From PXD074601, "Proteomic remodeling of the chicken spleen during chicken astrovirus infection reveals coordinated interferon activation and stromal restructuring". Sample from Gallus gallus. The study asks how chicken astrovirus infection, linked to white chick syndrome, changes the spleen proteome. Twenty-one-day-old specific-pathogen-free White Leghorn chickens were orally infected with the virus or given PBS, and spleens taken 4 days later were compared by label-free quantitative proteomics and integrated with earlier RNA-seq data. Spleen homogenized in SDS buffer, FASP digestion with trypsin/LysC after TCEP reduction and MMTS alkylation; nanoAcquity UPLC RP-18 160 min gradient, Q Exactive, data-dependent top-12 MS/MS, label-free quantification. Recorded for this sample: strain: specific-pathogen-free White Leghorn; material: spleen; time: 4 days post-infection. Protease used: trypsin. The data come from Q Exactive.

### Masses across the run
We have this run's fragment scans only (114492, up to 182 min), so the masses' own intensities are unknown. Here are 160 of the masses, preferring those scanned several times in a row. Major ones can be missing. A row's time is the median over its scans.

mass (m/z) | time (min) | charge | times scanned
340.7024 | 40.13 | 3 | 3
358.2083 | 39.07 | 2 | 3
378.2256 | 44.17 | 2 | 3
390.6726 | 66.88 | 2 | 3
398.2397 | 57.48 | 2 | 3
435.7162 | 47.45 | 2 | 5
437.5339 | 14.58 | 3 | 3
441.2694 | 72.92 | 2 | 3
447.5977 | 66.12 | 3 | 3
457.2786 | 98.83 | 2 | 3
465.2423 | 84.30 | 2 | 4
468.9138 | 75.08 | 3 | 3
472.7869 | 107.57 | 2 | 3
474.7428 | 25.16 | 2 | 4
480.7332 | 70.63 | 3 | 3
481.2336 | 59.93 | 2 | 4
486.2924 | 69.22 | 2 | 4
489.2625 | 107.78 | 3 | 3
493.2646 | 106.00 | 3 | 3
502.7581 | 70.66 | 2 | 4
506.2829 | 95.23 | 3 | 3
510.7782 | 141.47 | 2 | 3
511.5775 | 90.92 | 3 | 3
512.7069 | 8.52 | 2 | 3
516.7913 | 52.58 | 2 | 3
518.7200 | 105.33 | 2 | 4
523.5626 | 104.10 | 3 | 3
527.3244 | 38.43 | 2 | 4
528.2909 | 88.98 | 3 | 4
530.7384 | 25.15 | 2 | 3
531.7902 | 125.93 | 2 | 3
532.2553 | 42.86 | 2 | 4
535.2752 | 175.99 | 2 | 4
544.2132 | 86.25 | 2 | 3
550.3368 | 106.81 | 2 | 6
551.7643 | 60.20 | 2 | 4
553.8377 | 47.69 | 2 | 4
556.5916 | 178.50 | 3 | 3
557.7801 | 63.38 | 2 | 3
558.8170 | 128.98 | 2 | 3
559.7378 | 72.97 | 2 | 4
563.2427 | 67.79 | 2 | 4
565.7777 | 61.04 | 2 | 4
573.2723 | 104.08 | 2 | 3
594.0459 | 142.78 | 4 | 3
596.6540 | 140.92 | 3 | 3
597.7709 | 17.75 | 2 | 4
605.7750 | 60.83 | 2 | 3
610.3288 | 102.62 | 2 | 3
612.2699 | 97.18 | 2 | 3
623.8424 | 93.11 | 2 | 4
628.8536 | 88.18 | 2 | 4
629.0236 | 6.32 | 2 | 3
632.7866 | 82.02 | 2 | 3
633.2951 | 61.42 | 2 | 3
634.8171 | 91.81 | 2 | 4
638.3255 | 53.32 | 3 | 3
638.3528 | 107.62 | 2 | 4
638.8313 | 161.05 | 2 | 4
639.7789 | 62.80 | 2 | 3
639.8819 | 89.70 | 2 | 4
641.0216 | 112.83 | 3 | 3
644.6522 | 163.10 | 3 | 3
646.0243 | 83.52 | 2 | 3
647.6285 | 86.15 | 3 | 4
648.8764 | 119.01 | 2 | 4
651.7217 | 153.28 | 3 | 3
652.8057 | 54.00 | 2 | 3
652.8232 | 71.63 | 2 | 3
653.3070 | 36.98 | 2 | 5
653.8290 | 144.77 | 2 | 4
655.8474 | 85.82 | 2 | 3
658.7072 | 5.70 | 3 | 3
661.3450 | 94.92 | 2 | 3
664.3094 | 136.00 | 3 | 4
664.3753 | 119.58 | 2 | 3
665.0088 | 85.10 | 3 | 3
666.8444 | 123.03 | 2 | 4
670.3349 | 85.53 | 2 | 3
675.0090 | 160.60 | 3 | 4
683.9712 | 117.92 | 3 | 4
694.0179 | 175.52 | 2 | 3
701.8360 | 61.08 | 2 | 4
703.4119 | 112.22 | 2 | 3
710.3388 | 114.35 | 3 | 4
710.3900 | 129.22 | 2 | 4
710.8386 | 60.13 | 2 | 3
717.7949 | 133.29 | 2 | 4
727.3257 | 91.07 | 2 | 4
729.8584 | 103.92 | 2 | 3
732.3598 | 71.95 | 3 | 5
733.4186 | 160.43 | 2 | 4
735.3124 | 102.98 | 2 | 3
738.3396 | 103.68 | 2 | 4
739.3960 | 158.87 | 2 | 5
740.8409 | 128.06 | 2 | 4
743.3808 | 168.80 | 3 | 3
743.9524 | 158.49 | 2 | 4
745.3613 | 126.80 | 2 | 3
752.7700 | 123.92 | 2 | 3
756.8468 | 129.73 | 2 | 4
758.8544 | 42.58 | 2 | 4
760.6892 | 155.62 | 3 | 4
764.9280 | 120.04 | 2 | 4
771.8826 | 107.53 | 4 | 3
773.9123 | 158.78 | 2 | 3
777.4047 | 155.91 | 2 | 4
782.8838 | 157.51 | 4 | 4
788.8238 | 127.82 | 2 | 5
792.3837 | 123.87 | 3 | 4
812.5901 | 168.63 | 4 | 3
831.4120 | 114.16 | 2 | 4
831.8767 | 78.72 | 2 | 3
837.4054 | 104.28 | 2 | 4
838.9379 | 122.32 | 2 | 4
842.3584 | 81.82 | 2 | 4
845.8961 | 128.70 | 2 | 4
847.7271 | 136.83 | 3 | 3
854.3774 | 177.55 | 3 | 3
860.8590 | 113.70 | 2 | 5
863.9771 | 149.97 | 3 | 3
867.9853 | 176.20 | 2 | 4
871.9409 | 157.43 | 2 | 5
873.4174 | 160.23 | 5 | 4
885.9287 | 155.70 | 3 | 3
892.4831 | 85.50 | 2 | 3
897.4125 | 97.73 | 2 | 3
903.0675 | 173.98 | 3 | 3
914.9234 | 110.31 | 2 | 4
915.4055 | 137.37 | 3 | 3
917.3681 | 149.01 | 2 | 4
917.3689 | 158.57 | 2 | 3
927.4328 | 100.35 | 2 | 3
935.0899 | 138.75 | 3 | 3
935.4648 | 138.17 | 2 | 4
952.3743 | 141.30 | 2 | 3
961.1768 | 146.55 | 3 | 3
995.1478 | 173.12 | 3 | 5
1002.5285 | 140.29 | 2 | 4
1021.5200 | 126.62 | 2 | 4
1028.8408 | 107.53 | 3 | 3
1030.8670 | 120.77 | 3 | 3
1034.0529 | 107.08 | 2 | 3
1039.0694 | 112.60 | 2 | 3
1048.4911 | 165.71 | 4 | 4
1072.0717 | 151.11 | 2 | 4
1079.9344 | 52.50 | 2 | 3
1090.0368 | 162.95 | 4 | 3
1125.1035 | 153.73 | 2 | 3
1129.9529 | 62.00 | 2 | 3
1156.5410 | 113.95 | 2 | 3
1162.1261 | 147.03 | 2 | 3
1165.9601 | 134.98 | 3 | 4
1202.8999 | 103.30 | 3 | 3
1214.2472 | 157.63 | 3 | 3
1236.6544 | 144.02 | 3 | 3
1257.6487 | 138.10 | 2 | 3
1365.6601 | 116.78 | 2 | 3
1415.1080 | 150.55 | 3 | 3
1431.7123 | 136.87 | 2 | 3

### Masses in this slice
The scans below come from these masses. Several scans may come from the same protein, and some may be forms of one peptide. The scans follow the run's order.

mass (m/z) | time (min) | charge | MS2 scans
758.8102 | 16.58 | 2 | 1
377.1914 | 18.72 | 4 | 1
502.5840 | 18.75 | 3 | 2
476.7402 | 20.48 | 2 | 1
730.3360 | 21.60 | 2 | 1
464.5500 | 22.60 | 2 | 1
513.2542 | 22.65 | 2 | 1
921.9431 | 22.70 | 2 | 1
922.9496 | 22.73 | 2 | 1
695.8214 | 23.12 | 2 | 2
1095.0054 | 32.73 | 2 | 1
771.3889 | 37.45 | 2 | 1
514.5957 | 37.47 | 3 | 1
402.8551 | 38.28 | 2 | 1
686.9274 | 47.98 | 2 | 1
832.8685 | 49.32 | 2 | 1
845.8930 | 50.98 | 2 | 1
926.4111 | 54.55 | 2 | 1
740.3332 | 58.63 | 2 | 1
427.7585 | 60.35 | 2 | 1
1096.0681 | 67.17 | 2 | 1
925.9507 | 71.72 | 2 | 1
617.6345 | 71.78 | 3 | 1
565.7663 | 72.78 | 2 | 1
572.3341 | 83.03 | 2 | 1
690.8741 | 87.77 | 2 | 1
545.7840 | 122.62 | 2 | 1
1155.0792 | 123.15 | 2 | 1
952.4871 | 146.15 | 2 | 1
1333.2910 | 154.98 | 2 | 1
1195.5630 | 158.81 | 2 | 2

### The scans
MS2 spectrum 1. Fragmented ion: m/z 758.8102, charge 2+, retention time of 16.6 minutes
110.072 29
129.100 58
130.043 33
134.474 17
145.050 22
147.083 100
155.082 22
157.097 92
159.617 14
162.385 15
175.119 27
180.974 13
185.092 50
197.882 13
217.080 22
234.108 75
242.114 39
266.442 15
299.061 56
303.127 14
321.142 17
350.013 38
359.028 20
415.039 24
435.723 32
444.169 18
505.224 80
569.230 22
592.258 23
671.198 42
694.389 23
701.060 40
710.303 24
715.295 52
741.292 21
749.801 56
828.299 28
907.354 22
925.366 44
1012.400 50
Sequences that fit:
  SPGSDSEQHSPSSSQ 0.99
Protein: Eukaryotic translation initiation factor 4B (EIF4B, A0A8V0ZQ22)
Peak assignments: y2 at 234.108, y3 at 321.142, y5 at 505.224, y6 at 592.258, y14^2 at 715.295, b2 at 185.092, b3 at 242.114, b5 at 444.169, b9 at 925.366, b10 at 1012.400, y2-17 at 217.080, y3-18 at 303.127, b9-18 at 907.354, a2 at 157.097, precursor-18^2 at 749.801, internal PG at 155.082, imm(H) at 110.072

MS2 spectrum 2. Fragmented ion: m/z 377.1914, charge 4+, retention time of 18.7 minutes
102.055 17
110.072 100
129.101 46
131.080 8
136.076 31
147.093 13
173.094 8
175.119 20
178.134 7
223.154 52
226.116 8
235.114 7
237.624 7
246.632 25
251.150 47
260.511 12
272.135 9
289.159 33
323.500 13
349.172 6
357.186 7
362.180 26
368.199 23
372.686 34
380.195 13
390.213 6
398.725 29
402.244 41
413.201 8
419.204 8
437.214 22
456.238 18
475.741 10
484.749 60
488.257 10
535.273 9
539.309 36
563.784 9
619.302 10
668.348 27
Sequences that fit:
  HIEGTGDKEHLNR 0.99
Protein: LDL receptor related protein associated protein 1 (LRPAP1, A0A8V0YXE7)
Peak assignments: y1 at 175.119, y2 at 289.159, y3 at 402.244, y4 at 539.309, y5 at 668.348, y6^2 at 398.725, y7^2 at 456.238, y8^2 at 484.749, y8^3 at 323.500, y9^2 at 535.273, y9^3 at 357.186, y10^2 at 563.784, y11^3 at 419.204, b2 at 251.150, b3 at 380.195, b4 at 437.214, y2-17 at 272.135, y6-17^2 at 390.213, y8-18^2 at 475.741, y11-18^2 at 619.302, b3-18 at 362.180, a2 at 223.154, precursor-18^4 at 372.686, imm(E) at 102.055, imm(H) at 110.072

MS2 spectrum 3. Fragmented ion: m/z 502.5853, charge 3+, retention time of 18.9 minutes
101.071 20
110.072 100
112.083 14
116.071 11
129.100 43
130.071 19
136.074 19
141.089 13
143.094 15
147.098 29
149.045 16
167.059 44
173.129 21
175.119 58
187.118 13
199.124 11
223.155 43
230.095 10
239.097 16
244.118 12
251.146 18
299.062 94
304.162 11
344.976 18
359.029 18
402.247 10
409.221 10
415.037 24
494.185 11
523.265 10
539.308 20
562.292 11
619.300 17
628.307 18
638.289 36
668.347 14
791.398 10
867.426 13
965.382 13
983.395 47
The same neutral mass as scan 2, at another charge and at about the same time. The peaks in common include that scan's b2, y1, y3, y4 and y5.
Sequences that fit:
  HIEGTGDKEHLNR 0.90
Protein: LDL receptor related protein associated protein 1 (LRPAP1, A0A8V0YXE7)
Peak assignments: y1 at 175.119, y3 at 402.247, y4 at 539.308, y5 at 668.347, y11^2 at 628.307, b2 at 251.146, y11-18^2 at 619.300, a2 at 223.155, imm(H) at 110.072

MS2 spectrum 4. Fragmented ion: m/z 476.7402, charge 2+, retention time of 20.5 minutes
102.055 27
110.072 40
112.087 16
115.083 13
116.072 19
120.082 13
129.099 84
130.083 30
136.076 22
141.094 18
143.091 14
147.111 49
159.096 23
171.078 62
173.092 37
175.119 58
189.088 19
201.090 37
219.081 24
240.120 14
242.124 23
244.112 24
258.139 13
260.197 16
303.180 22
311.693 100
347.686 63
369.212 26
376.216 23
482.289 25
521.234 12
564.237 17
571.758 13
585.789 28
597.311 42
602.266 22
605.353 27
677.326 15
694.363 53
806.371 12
Sequences that fit: unidentified

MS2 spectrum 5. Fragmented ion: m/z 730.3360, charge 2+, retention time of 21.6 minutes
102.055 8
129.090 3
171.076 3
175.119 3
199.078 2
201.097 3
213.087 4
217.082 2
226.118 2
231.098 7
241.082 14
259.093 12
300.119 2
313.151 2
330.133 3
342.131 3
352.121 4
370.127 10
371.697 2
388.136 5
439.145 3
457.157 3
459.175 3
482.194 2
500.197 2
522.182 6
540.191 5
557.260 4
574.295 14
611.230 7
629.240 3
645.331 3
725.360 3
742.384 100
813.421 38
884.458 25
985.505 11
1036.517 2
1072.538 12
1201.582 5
Sequences that fit:
  EEESTAAPAPQSSR 0.99
Protein: Eukaryotic translation initiation factor 4B (EIF4B, A0A8V0ZQ22)
Peak assignments: y1 at 175.119, y5 at 574.295, y6 at 645.331, y7 at 742.384, y7^2 at 371.697, y8 at 813.421, y9 at 884.458, y10 at 985.505, y11 at 1072.538, y12 at 1201.582, b2 at 259.093, b3 at 388.136, y7-17 at 725.360, b2-18 at 241.082, b3-18 at 370.127, b4-18 at 457.157, b6-18 at 629.240, a1 at 102.055, a2 at 231.098, internal ES at 217.082, internal PQ at 226.118, internal PQS at 313.151

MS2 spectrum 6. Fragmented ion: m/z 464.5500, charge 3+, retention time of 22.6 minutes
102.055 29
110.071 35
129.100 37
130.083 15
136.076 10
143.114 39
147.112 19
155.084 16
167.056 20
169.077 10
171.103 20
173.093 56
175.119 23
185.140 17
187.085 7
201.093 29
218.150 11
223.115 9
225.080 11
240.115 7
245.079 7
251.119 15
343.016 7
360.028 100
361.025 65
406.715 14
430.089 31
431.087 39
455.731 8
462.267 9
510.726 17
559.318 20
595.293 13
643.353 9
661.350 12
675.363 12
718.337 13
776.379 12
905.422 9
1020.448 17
Sequences that fit:
  AEGLDEDGEKEAK isolated at M+1 0.98
Protein: LDL receptor related protein associated protein 1 (LRPAP1, A0A8V0YXE7)
Peak assignments: y1 at 147.112, y2 at 218.150, y6 at 661.350, y7 at 776.379, y8 at 905.422, y9 at 1020.448, y9^2 at 510.726, a2 at 173.093, imm(E) at 102.055

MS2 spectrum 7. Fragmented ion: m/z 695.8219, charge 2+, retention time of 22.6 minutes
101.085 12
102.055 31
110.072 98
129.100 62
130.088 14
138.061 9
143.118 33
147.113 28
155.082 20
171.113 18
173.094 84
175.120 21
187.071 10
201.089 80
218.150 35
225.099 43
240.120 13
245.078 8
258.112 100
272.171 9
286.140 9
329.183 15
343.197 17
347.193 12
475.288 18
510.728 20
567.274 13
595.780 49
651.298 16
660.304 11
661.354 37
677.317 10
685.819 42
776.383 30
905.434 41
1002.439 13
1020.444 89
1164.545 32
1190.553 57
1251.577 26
Sequences that fit:
  AEGLDEDGEKEAK 0.99
Protein: LDL receptor related protein associated protein 1 (LRPAP1, A0A8V0YXE7)
Peak assignments: y1 at 147.113, y2 at 218.150, y3 at 347.193, y4 at 475.288, y6 at 661.354, y7 at 776.383, y8 at 905.434, y9 at 1020.444, y9^2 at 510.728, y10^2 at 567.274, y11 at 1190.553, y11^2 at 595.780, y12^2 at 660.304, b2 at 201.089, b3 at 258.112, y1-17 at 130.088, y3-18 at 329.183, y9-18 at 1002.439, y12-18^2 at 651.298, a2 at 173.094, internal GL-28 at 143.118, internal GL at 171.113, internal EG at 187.071, internal DE at 245.078, internal GLD at 286.140, imm(E) at 102.055

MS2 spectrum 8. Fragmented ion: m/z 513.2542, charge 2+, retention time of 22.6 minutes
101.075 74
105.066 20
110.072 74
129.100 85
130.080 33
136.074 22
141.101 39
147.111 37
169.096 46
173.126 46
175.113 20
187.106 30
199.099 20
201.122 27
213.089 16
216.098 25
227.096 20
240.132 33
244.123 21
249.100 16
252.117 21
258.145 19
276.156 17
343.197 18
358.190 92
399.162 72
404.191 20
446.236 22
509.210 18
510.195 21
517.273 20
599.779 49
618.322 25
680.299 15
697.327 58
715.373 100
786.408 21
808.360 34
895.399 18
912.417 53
Sequences that fit:
  ISQGLQHNE 0.98
Protein: LDL receptor related protein associated protein 1 (LRPAP1, A0A8V0YXE7)
Peak assignments: y3 at 399.162, y6 at 697.327, y8 at 912.417, b2 at 201.122, y4-18 at 509.210, y4-17 at 510.195, y6-17 at 680.299, y7-17 at 808.360, y7-18^2 at 404.191, y8-17 at 895.399, a2 at 173.126, imm(H) at 110.072

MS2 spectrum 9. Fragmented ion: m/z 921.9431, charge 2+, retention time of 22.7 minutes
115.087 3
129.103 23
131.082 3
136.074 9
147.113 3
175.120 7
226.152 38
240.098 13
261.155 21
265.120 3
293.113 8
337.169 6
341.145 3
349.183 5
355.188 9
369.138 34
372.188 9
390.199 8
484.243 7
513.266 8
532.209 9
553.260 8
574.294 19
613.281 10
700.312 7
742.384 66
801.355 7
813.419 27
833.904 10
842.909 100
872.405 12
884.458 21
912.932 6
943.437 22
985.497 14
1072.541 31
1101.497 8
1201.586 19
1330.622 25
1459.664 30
Relative to scan 5, the neutral mass is about 383.21 Da heavier. Shared peaks include scan 5's y1, y5, y7, y8, y9, y10, y11 and y12.
Sequences that fit:
  SAPKEEESTAAPAPQSSR 0.99
Protein: Eukaryotic translation initiation factor 4B (EIF4B, A0A8V0ZQ22)
Peak assignments: y1 at 175.120, y3 at 349.183, y5 at 574.294, y7 at 742.384, y8 at 813.419, y9 at 884.458, y10 at 985.497, y11 at 1072.541, y12 at 1201.586, y13 at 1330.622, y14 at 1459.664, y16^2 at 842.909, b5 at 513.266, b11 at 1101.497, y16-18^2 at 833.904, a2 at 131.082, precursor-18^2 at 912.932, internal PKEE at 484.243, internal PKEEE at 613.281, internal PKEEES at 700.312

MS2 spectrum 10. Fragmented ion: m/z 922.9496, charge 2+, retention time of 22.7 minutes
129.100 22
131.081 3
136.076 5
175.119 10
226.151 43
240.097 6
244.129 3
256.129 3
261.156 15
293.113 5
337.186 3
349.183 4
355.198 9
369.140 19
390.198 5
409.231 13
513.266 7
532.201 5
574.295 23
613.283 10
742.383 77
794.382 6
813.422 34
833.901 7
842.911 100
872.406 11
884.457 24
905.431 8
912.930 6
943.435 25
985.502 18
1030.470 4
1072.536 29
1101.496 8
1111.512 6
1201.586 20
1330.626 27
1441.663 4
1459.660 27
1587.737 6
Sequences that fit:
  SAPKEEESTAAPAPQSSR isolated at M+2 0.99
Protein: Eukaryotic translation initiation factor 4B (EIF4B, A0A8V0ZQ22)
Peak assignments: y1 at 175.119, y3 at 349.183, y5 at 574.295, y7 at 742.383, y8 at 813.422, y9 at 884.457, y10 at 985.502, y11 at 1072.536, y12 at 1201.586, y13 at 1330.626, y14 at 1459.660, y15^2 at 794.382, y16^2 at 842.911, b3 at 256.129, b5 at 513.266, b10 at 1030.470, b11 at 1101.496, y14-18 at 1441.663, y16-18^2 at 833.901, a2 at 131.081, precursor-18^2 at 912.930, internal TAA at 244.129, internal APAP at 337.186, internal PKE at 355.198, internal PKEEE at 613.283

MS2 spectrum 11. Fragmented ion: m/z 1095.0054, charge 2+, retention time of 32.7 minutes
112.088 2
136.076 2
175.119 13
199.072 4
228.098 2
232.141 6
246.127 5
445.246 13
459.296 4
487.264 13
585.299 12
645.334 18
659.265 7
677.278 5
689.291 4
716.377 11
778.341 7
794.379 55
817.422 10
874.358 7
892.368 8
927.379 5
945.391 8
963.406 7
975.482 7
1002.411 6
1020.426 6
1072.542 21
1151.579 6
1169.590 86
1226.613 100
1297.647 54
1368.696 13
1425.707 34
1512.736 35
Sequences that fit:
  TGSESSQSGAAGPPGTTAGTGPTGR 0.99
Protein: Eukaryotic translation initiation factor 4B (EIF4B, A0A8V0ZQ22)
Peak assignments: y1 at 175.119, y2 at 232.141, y5 at 487.264, y7 at 645.334, y8 at 716.377, y9 at 817.422, y11 at 975.482, y12 at 1072.542, y13 at 1169.590, y13^2 at 585.299, y14 at 1226.613, y15 at 1297.647, y16 at 1368.696, y17 at 1425.707, y18 at 1512.736, b7 at 677.278, b10 at 892.368, b11 at 963.406, b12 at 1020.426, y13-18 at 1151.579, b3-18 at 228.098, b7-18 at 659.265, b10-18 at 874.358, b11-18 at 945.391, b12-18 at 1002.411, imm(R-17) at 112.088

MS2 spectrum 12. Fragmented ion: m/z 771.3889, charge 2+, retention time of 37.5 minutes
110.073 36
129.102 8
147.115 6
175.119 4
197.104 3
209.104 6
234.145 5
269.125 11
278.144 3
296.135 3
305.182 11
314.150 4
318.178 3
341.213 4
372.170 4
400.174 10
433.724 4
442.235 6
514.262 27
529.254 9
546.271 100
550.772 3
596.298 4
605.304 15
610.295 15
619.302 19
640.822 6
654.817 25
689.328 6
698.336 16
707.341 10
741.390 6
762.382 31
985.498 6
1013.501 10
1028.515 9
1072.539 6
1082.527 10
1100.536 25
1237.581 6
Sequences that fit:
  RLEDSPAPFSHASK 0.99
Protein: Eukaryotic translation initiation factor 4B (EIF4B, A0A8V0ZQ22)
Peak assignments: y1 at 147.115, y2 at 234.145, y3 at 305.182, y4 at 442.235, y10 at 1028.515, b4 at 514.262, b6 at 698.336, b8^2 at 433.724, b9 at 1013.501, b10 at 1100.536, b10^2 at 550.772, b11 at 1237.581, b11^2 at 619.302, b12^2 at 654.817, y1-18 at 129.102, b10-18 at 1082.527, b11-18^2 at 610.295, b13-18^2 at 689.328, a10 at 1072.539, precursor-18^2 at 762.382, internal HA at 209.104, internal SHA at 296.135, imm(H) at 110.073

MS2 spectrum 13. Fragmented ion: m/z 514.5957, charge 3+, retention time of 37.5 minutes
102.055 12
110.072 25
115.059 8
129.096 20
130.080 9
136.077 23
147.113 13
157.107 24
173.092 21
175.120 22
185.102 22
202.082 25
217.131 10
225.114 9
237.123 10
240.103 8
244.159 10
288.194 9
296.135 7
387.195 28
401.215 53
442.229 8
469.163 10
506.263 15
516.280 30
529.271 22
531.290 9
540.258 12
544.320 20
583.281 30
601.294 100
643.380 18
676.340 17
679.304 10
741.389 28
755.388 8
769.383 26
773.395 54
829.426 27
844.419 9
Sequences that fit:
  RLEDSPAPFSHASK 0.90
Protein: Eukaryotic translation initiation factor 4B (EIF4B, A0A8V0ZQ22)
Peak assignments: y1 at 147.113, y5 at 529.271, y6 at 676.340, y7 at 773.395, y7^2 at 387.195, y8 at 844.419, b5 at 601.294, b7 at 769.383, y7-18 at 755.388, b5-18 at 583.281, a7 at 741.389, internal SHA at 296.135, internal PFSHA at 540.258, imm(E) at 102.055, imm(H) at 110.072

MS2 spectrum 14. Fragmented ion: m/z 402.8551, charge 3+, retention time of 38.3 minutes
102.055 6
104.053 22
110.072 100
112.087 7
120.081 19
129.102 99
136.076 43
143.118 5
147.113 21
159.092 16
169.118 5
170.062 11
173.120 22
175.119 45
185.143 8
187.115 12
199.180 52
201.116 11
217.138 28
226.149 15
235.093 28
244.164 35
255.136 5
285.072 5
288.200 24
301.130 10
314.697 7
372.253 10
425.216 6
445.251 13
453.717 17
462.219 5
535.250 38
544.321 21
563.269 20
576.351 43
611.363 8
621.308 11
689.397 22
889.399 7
Sequences that fit:
  HYC[+45.9877]ESLRPR 0.95
Protein: LIM and cysteine rich domains 1 (LMCD1, E1BQR6)
Peak assignments: y1 at 175.119, y5^2 at 314.697, y7^2 at 453.717, y8^2 at 535.250, b2 at 301.130, y5-17 at 611.363, y7-17 at 889.399, imm(E) at 102.055, imm(H) at 110.072, imm(R-17) at 112.087, imm(Y) at 136.076

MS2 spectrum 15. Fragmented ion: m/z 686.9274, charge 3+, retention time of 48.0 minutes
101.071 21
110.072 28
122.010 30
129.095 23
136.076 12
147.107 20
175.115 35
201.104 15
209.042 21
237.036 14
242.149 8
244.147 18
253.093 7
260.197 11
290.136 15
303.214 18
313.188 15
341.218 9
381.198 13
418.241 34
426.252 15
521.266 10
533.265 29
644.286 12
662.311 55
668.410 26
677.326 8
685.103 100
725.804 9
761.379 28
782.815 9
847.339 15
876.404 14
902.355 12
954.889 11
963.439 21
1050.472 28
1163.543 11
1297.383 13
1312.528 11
Sequences that fit:
  C[+45.9877]SQEDHC[+45.9877]LSSDVEDDRK isolated at M+1 0.99
Protein: LIM and cysteine rich domains 1 (LMCD1, E1BQR6)
Peak assignments: y2 at 303.214, y3 at 418.241, y4 at 533.265, y5 at 662.311, y6 at 761.379, y6^2 at 381.198, y7 at 876.404, y8 at 963.439, y9 at 1050.472, y10 at 1163.543, y13^2 at 782.815, y14^2 at 847.339, y16^2 at 954.889, b2 at 237.036, b11 at 1297.383, a1 at 122.010, a2 at 209.042, internal DH at 253.093, imm(Q) at 101.071, imm(H) at 110.072

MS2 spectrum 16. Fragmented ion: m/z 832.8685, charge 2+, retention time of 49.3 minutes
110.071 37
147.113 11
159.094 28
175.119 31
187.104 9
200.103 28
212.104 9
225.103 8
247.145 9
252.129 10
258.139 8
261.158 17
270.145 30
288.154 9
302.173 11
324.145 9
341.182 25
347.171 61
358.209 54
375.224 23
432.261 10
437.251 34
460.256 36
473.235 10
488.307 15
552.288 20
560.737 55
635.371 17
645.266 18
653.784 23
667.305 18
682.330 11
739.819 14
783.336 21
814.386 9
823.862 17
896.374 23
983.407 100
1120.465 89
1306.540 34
Sequences that fit:
  VSTAWHSNDDDVYR 0.99
Protein: Eukaryotic translation initiation factor 4B (EIF4B, A0A8V0ZQ22)
Peak assignments: y1 at 175.119, y3 at 437.251, y5 at 667.305, y7 at 896.374, y8 at 983.407, y9 at 1120.465, y9^2 at 560.737, y10 at 1306.540, y12^2 at 739.819, y13^2 at 783.336, b3 at 288.154, b6 at 682.330, y10-17^2 at 645.266, b3-18 at 270.145, b4-18 at 341.182, precursor-18^2 at 823.862, internal WH at 324.145, imm(H) at 110.071, imm(W) at 159.094

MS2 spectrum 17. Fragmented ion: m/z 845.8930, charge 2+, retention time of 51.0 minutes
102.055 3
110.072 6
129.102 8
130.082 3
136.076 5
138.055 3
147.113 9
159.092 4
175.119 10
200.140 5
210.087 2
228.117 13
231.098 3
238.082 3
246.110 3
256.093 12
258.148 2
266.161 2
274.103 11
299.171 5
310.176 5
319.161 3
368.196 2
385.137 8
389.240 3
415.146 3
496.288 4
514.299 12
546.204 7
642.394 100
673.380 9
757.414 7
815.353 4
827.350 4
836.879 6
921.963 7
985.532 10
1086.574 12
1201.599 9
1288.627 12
Sequences that fit:
  DGTESDTLDDPRLEK 0.99
Protein: LDL receptor related protein associated protein 1 (LRPAP1, A0A8V0YXE7)
Peak assignments: y1 at 147.113, y3 at 389.240, y5 at 642.394, y6 at 757.414, y8 at 985.532, y9 at 1086.574, y10 at 1201.599, y11 at 1288.627, b3 at 274.103, y1-18 at 129.102, y2-18 at 258.148, b3-18 at 256.093, b4-18 at 385.137, a3 at 246.110, precursor-18^2 at 836.879, internal TE at 231.098, internal PRLE at 496.288, imm(E) at 102.055

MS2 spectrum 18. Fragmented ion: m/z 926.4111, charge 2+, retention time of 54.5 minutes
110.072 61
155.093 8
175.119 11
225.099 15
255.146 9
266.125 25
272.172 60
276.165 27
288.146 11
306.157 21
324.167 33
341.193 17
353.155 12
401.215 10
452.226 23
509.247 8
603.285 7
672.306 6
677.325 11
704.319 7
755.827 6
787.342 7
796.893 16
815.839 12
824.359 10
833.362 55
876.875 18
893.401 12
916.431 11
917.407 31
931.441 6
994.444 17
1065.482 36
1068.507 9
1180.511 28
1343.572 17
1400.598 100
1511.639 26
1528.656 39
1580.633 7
Sequences that fit:
  VSHQGYDATSEFEEPR 0.99
Protein: LDL receptor related protein associated protein 1 (LRPAP1, A0A8V0YXE7)
Peak assignments: y1 at 175.119, y2 at 272.172, y3 at 401.215, y5 at 677.325, y7 at 893.401, y8 at 994.444, y9 at 1065.482, y10 at 1180.511, y11 at 1343.572, y12 at 1400.598, y13 at 1528.656, y14^2 at 833.362, y15^2 at 876.875, b3 at 324.167, b4 at 452.226, b5 at 509.247, b6 at 672.306, b7 at 787.342, y2-17 at 255.146, y13-17 at 1511.639, y13-18^2 at 755.827, y14-18^2 at 824.359, b3-18 at 306.157, precursor-18^2 at 917.407, internal SH at 225.099, internal HQ at 266.125, internal SHQ at 353.155, imm(H) at 110.072

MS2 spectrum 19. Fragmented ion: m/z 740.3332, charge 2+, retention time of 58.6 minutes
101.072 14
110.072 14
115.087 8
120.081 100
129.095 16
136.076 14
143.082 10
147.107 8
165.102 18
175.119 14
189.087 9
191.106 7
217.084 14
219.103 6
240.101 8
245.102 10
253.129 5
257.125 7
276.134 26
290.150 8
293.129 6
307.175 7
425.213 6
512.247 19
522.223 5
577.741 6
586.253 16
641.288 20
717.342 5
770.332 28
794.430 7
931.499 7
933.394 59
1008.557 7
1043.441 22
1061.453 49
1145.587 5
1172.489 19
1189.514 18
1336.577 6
Sequences that fit:
  AAFQQYEESSYR isolated at M+1 0.99
Protein: Farnesyl pyrophosphate synthase (FDPS, P08836)
Peak assignments: y1 at 175.119, y3 at 425.213, y4 at 512.247, y5 at 641.288, y6 at 770.332, y7 at 933.394, y8 at 1061.453, y9 at 1189.514, y10 at 1336.577, b2 at 143.082, b3 at 290.150, y8-18 at 1043.441, y8-18^2 at 522.223, y9-17 at 1172.489, y9-18^2 at 586.253, a2 at 115.087, internal ES-28 at 189.087, internal ES at 217.084, internal QQ at 257.125, internal FQ at 276.134, imm(Q) at 101.072, imm(F) at 120.081, imm(Y) at 136.076

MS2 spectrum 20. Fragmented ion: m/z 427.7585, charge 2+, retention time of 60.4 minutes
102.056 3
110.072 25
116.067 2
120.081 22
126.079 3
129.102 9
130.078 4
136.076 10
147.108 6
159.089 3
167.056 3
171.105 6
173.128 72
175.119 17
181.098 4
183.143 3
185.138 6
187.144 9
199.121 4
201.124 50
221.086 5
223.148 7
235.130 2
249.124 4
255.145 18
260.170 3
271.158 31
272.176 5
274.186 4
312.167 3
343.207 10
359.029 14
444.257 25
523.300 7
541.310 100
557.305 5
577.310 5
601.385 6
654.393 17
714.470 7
Sequences that fit:
  SLLPTAPR 0.99
Protein: Eukaryotic translation initiation factor 4B (EIF4B, A0A8V0ZQ22)
Peak assignments: y1 at 175.119, y3 at 343.207, y4 at 444.257, y5 at 541.310, y5^2 at 271.158, y6 at 654.393, b2 at 201.124, y2-17 at 255.145, y5-18 at 523.300, a2 at 173.128

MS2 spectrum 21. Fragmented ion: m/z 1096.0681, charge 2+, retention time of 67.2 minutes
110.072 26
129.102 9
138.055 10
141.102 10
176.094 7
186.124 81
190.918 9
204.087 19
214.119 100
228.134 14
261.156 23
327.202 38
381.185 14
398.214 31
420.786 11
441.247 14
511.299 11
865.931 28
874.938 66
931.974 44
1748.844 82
Sequences that fit:
  NVINPSEENPVKEEVLHNK isolated at M+2 0.90
Protein: LDL receptor related protein associated protein 1 (LRPAP1, A0A8V0YXE7)
Peak assignments: y2 at 261.156, y3 at 398.214, y4 at 511.299, y15^2 at 874.938, y16^2 at 931.974, b2 at 214.119, b3 at 327.202, b4 at 441.247, y1-18 at 129.102, y3-17 at 381.185, y15-18^2 at 865.931, a2 at 186.124, internal IN at 228.134, imm(H) at 110.072

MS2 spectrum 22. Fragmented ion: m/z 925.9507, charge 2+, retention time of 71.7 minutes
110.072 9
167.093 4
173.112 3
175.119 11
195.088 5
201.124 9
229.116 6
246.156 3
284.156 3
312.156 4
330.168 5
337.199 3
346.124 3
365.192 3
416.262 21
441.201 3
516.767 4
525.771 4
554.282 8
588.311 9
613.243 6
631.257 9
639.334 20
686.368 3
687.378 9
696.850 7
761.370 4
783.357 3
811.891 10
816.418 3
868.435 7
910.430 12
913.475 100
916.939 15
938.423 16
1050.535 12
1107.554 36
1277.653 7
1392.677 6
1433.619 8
Sequences that fit:
  DLTEDGIGHPEVGDAVAR 0.99
Protein: Farnesyl pyrophosphate synthase (FDPS, P08836)
Peak assignments: y1 at 175.119, y2 at 246.156, y4 at 416.262, y6 at 588.311, y7 at 687.378, y8 at 816.418, y9 at 913.475, y10 at 1050.535, y10^2 at 525.771, y11 at 1107.554, y11^2 at 554.282, y13 at 1277.653, y13^2 at 639.334, y14 at 1392.677, y14^2 at 696.850, y15^2 at 761.370, y16^2 at 811.891, y17^2 at 868.435, b2 at 229.116, b3 at 330.168, b6 at 631.257, b9 at 938.423, y10-18^2 at 516.767, b3-18 at 312.156, b4-18 at 441.201, b6-18 at 613.243, b8-18 at 783.357, a2 at 201.124, a9 at 910.430, precursor-18^2 at 916.939, internal GH-28 at 167.093, internal GH at 195.088, internal TED at 346.124, internal GIGH at 365.192, imm(H) at 110.072

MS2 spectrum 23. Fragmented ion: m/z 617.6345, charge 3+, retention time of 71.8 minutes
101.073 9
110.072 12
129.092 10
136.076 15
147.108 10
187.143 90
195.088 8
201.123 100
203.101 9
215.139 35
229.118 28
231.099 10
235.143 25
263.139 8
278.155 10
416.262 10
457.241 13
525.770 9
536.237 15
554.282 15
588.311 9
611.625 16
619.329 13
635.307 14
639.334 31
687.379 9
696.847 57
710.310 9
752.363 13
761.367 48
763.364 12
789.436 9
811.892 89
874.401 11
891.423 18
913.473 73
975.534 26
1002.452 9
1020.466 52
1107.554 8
The same neutral mass as scan 22, at another charge and at about the same time. The peaks in common include scan 22's y9, y10^2, y11, y11^2, y13^2, y14^2, y15^2 and y16^2.
Sequences that fit:
  DLTEDGIGHPEVGDAVAR 0.99
Protein: Farnesyl pyrophosphate synthase (FDPS, P08836)
Peak assignments: y4 at 416.262, y6 at 588.311, y7 at 687.379, y9 at 913.473, y9^2 at 457.241, y10^2 at 525.770, y11 at 1107.554, y11^2 at 554.282, y13^2 at 639.334, y14^2 at 696.847, y15^2 at 761.367, y16^2 at 811.892, b2 at 229.118, y15-18^2 at 752.363, a2 at 201.123, precursor-18^3 at 611.625, internal GH at 195.088, internal TE-28 at 203.101, internal TE at 231.099, imm(H) at 110.072
Probably co-isolated: TLEQQVEEMK [z=2] - b2 at 215.139, y2 at 278.155, y4 at 536.237, y5 at 635.307, y6 at 763.364, y7 at 891.423, y8 at 1020.466

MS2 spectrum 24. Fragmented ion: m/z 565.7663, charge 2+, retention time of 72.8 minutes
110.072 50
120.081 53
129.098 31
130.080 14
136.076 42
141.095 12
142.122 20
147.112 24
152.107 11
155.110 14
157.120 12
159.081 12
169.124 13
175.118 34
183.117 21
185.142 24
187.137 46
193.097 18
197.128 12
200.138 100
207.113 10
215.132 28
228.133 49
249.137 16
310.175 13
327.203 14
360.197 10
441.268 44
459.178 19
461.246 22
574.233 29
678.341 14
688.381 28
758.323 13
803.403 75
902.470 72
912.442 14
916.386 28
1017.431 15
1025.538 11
Sequences that fit:
  LTGTAIDC[+45.9877]YK 0.99
Protein: Pre-mRNA-splicing factor 38A (PRPF38A, E1C6A8)
Peak assignments: y1 at 147.112, y2 at 310.175, y3 at 459.178, y6 at 758.323, y8 at 916.386, y9 at 1017.431, b2-18 at 197.128, imm(Y) at 136.076

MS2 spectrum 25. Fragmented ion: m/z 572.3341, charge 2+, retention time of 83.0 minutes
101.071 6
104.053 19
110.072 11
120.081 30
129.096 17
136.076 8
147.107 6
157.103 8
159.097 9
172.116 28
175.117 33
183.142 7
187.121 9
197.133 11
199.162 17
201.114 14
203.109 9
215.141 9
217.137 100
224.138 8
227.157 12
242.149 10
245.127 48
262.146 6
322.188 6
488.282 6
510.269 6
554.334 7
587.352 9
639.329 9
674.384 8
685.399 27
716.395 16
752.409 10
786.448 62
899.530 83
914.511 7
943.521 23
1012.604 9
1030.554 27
Sequences that fit:
  MIITNPIVSR 0.99
Protein: LIM and cysteine rich domains 1 (LMCD1, E1BQR6)
Peak assignments: y1 at 175.117, y2 at 262.146, y6 at 685.399, y7 at 786.448, y8 at 899.530, y9 at 1012.604, b2 at 245.127, y5-17 at 554.334, a2 at 217.137, imm(M) at 104.053

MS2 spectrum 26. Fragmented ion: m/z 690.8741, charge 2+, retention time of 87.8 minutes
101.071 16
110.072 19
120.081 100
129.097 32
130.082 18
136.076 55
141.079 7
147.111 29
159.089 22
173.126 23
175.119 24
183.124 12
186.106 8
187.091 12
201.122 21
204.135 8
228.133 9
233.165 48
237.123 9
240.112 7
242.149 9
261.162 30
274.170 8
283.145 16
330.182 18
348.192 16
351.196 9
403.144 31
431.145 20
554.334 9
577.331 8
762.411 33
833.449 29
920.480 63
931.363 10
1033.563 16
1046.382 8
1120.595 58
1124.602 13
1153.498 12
Sequences that fit:
  FLSLSAGQTTLSR 0.90
Protein: Mini-chromosome maintenance complex-binding protein (MCMBP, Q5ZJV4)
Peak assignments: y1 at 175.119, y5 at 577.331, y7 at 762.411, y8 at 833.449, y9 at 920.480, y10 at 1033.563, y11 at 1120.595, b2 at 261.162, b3 at 348.192, b3-18 at 330.182, a2 at 233.165, internal LS at 201.122, imm(Q) at 101.071, imm(F) at 120.081

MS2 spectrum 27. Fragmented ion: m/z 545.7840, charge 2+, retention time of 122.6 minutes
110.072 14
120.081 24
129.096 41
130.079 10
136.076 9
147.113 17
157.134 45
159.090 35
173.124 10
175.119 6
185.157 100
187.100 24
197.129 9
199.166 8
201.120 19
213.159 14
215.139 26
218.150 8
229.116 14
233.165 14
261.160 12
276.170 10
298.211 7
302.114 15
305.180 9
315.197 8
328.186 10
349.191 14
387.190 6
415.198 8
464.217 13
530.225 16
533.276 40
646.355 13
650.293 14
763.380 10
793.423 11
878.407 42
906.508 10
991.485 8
Sequences that fit:
  VIDLWDMAK 0.99
Protein: LDL receptor related protein associated protein 1 (LRPAP1, A0A8V0YXE7)
Peak assignments: y1 at 147.113, y2 at 218.150, y3 at 349.191, y4 at 464.217, y5 at 650.293, y6 at 763.380, y7 at 878.407, y8 at 991.485, b2 at 213.159, b3 at 328.186, y2-17 at 201.120, internal DLW at 415.198, internal DLWD at 530.225, imm(W) at 159.090
Probably co-isolated: AILFLPMSAK [z=2] - b3 at 298.211, y3 at 305.180, y5 at 533.276, y6 at 646.355, y7 at 793.423, y8 at 906.508

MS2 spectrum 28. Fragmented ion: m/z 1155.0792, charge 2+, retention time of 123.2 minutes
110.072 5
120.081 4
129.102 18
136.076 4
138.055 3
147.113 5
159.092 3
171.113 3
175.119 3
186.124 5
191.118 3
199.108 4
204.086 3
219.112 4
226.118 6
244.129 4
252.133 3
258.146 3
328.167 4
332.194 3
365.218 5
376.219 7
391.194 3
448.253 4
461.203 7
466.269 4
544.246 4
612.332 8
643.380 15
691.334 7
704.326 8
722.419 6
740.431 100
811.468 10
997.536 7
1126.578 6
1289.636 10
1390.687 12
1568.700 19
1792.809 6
Sequences that fit:
  KDPTFDTITYEWAPPGLTQK isolated at M+1 0.99
Protein: LIM and cysteine rich domains 1 (LMCD1, E1BQR6)
Peak assignments: y1 at 147.113, y3 at 376.219, y6 at 643.380, y7 at 740.431, y8 at 811.468, y9 at 997.536, y10 at 1126.578, y11 at 1289.636, y12 at 1390.687, b2 at 244.129, b6 at 704.326, b13 at 1568.700, y1-18 at 129.102, y2-17 at 258.146, y7-18 at 722.419, b2-18 at 226.118, internal GL at 171.113, internal PT at 199.108, internal PPG at 252.133, internal PPGL at 365.218, internal DPTF at 461.203, internal PPGLT at 466.269, imm(F) at 120.081, imm(Y) at 136.076, imm(W) at 159.092

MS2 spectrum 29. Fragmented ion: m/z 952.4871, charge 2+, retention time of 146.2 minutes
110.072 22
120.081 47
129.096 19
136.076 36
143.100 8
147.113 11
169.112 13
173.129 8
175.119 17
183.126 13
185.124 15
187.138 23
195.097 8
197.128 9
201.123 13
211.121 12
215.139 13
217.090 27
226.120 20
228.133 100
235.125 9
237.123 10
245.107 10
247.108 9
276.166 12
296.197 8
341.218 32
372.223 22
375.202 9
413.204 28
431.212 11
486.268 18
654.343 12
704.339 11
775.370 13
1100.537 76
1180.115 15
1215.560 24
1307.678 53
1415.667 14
Sequences that fit:
  LNLFSLDPDIASMNPQK isolated at M+1 0.99
Protein: PH domain-containing protein (A0A8V1A8K7)
Peak assignments: y1 at 147.113, y3 at 372.223, y4 at 486.268, y6 at 704.339, y7 at 775.370, y10 at 1100.537, y11 at 1215.560, y13 at 1415.667, b2 at 228.133, b3 at 341.218, internal SL-28 at 173.129, internal SL at 201.123, internal PQ at 226.120, internal NLF at 375.202, internal SLDP at 413.204, imm(F) at 120.081

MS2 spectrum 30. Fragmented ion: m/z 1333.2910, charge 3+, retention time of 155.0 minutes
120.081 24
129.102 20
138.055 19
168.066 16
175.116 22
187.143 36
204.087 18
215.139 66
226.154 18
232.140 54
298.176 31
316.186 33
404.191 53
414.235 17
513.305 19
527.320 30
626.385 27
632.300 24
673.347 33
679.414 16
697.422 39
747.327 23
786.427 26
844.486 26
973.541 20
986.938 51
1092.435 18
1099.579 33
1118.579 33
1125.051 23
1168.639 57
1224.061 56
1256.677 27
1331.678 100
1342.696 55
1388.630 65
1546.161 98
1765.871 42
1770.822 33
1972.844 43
Sequences that fit:
  TLTLTDFLAEDGGSGAPTYIPKPVSWADETDDLDGDGR isolated at M+2 0.90
Protein: Eukaryotic translation initiation factor 4B (EIF4B, A0A8V0ZQ22)
Peak assignments: y1 at 175.116, y2 at 232.140, y4 at 404.191, y6 at 632.300, y7 at 747.327, y10 at 1092.435, y18 at 1972.844, y18^2 at 986.938, y22^2 at 1224.061, y27^2 at 1388.630, y30^2 at 1546.161, b2 at 215.139, b3 at 316.186, b22^2 at 1125.051, b3-18 at 298.176, a2 at 187.143, internal PK at 226.154, imm(F) at 120.081

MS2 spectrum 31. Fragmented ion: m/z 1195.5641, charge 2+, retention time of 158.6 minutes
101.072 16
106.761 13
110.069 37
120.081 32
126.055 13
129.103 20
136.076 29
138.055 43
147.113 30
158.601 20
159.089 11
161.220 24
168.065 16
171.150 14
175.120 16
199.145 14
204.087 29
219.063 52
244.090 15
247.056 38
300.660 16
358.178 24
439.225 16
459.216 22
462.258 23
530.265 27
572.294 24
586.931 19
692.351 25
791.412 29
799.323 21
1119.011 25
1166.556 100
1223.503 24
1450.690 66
Sequences that fit:
  C[+45.9877]PPYTAFLGNLPYDVTEDSIK isolated at M+1 0.90
Protein: Eukaryotic translation initiation factor 4B (EIF4B, A0A8V0ZQ22)
Peak assignments: y1 at 147.113, y4 at 462.258, y6 at 692.351, y7 at 791.412, y10 at 1166.556, y13 at 1450.690, b2 at 247.056, y1-18 at 129.103, a2 at 219.063, internal PPY at 358.178, imm(F) at 120.081, imm(Y) at 136.076

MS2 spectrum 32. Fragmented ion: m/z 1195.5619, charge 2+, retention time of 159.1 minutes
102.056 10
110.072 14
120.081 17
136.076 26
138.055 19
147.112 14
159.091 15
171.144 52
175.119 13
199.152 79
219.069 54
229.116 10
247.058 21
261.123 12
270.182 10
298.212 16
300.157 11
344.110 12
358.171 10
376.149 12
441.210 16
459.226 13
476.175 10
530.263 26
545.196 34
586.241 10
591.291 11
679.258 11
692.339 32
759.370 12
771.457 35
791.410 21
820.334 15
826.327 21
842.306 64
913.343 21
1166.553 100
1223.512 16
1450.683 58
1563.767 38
Sequences that fit:
  C[+45.9877]PPYTAFLGNLPYDVTEDSIK isolated at M+1 0.99
Protein: Eukaryotic translation initiation factor 4B (EIF4B, A0A8V0ZQ22)
Peak assignments: y1 at 147.112, y5 at 591.291, y6 at 692.339, y7 at 791.410, y10 at 1166.553, y13 at 1450.683, y14 at 1563.767, b2 at 247.058, b3 at 344.110, b6 at 679.258, b7 at 826.327, internal PYD at 376.149, internal PPYTA at 530.263, imm(E) at 102.056, imm(F) at 120.081, imm(Y) at 136.076

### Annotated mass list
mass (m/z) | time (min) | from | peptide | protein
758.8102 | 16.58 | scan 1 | SPGSDSEQHSPSSSQ | EIF4B
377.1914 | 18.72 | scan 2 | HIEGTGDKEHLNR | LRPAP1
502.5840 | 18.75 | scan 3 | HIEGTGDKEHLNR | LRPAP1
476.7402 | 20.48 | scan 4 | not assigned | -
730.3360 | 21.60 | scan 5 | EEESTAAPAPQSSR | EIF4B
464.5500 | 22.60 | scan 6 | AEGLDEDGEKEAK isolated at M+1 | LRPAP1
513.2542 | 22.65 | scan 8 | ISQGLQHNE | LRPAP1
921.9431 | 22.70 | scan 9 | SAPKEEESTAAPAPQSSR | EIF4B
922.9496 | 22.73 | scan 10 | SAPKEEESTAAPAPQSSR isolated at M+2 | EIF4B
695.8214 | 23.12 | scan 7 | AEGLDEDGEKEAK | LRPAP1
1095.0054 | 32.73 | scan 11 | TGSESSQSGAAGPPGTTAGTGPTGR | EIF4B
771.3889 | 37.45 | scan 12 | RLEDSPAPFSHASK | EIF4B
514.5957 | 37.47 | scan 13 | RLEDSPAPFSHASK | EIF4B
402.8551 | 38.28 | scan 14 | HYC[+45.9877]ESLRPR | LMCD1
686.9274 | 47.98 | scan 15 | C[+45.9877]SQEDHC[+45.9877]LSSDVEDDRK isolated at M+1 | LMCD1
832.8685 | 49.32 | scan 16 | VSTAWHSNDDDVYR | EIF4B
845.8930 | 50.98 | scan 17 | DGTESDTLDDPRLEK | LRPAP1
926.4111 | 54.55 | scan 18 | VSHQGYDATSEFEEPR | LRPAP1
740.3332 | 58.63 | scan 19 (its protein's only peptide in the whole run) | AAFQQYEESSYR isolated at M+1 | FDPS (rests on one peptide)
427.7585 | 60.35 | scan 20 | SLLPTAPR | EIF4B
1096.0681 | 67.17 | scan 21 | NVINPSEENPVKEEVLHNK isolated at M+2 | LRPAP1
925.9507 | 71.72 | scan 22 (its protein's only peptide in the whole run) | DLTEDGIGHPEVGDAVAR | FDPS (rests on one peptide)
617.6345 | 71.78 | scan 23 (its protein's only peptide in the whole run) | DLTEDGIGHPEVGDAVAR | FDPS (rests on one peptide)
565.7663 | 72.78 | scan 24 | LTGTAIDC[+45.9877]YK | PRPF38A
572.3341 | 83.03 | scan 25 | MIITNPIVSR | LMCD1
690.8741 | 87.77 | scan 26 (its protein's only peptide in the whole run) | FLSLSAGQTTLSR | MCMBP (rests on one peptide)
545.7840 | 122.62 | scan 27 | VIDLWDMAK | LRPAP1
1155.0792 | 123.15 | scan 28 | KDPTFDTITYEWAPPGLTQK isolated at M+1 | LMCD1
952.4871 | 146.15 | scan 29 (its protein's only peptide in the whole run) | LNLFSLDPDIASMNPQK isolated at M+1 | PH domain-containing protein (A0A8V1A8K7) (rests on one peptide)
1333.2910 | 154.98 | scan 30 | TLTLTDFLAEDGGSGAPTYIPKPVSWADETDDLDGDGR isolated at M+2 | EIF4B
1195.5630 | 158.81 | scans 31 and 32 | C[+45.9877]PPYTAFLGNLPYDVTEDSIK isolated at M+1 | EIF4B

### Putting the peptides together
- Scans 1, 5, 9, 10, 11, 12, 13, 16, 20, 30, 31 and 32: 9 peptides of Eukaryotic translation initiation factor 4B (EIF4B, A0A8V0ZQ22). These scans cover residues 57-108, 115-122, 137-157, 380-397, 460-484, 537-551 and 610-623 of its 638 residues.
- Scans 2, 3, 6, 7, 8, 17, 18, 21 and 27: 7 peptides of LDL receptor related protein associated protein 1 (LRPAP1, A0A8V0YXE7). These scans cover residues 80-92, 122-136, 185-203, 224-248, 290-302 and 332-340 of its 341 residues.
- Scans 14, 15, 25 and 28: 4 peptides of LIM and cysteine rich domains 1 (LMCD1, E1BQR6). These scans cover residues 47-63, 94-123 and 294-302 of its 360 residues.
- Scans 19, 22 and 23: 2 peptides of Farnesyl pyrophosphate synthase (FDPS, P08836). These scans cover residues 41-58 and 326-337 of its 367 residues.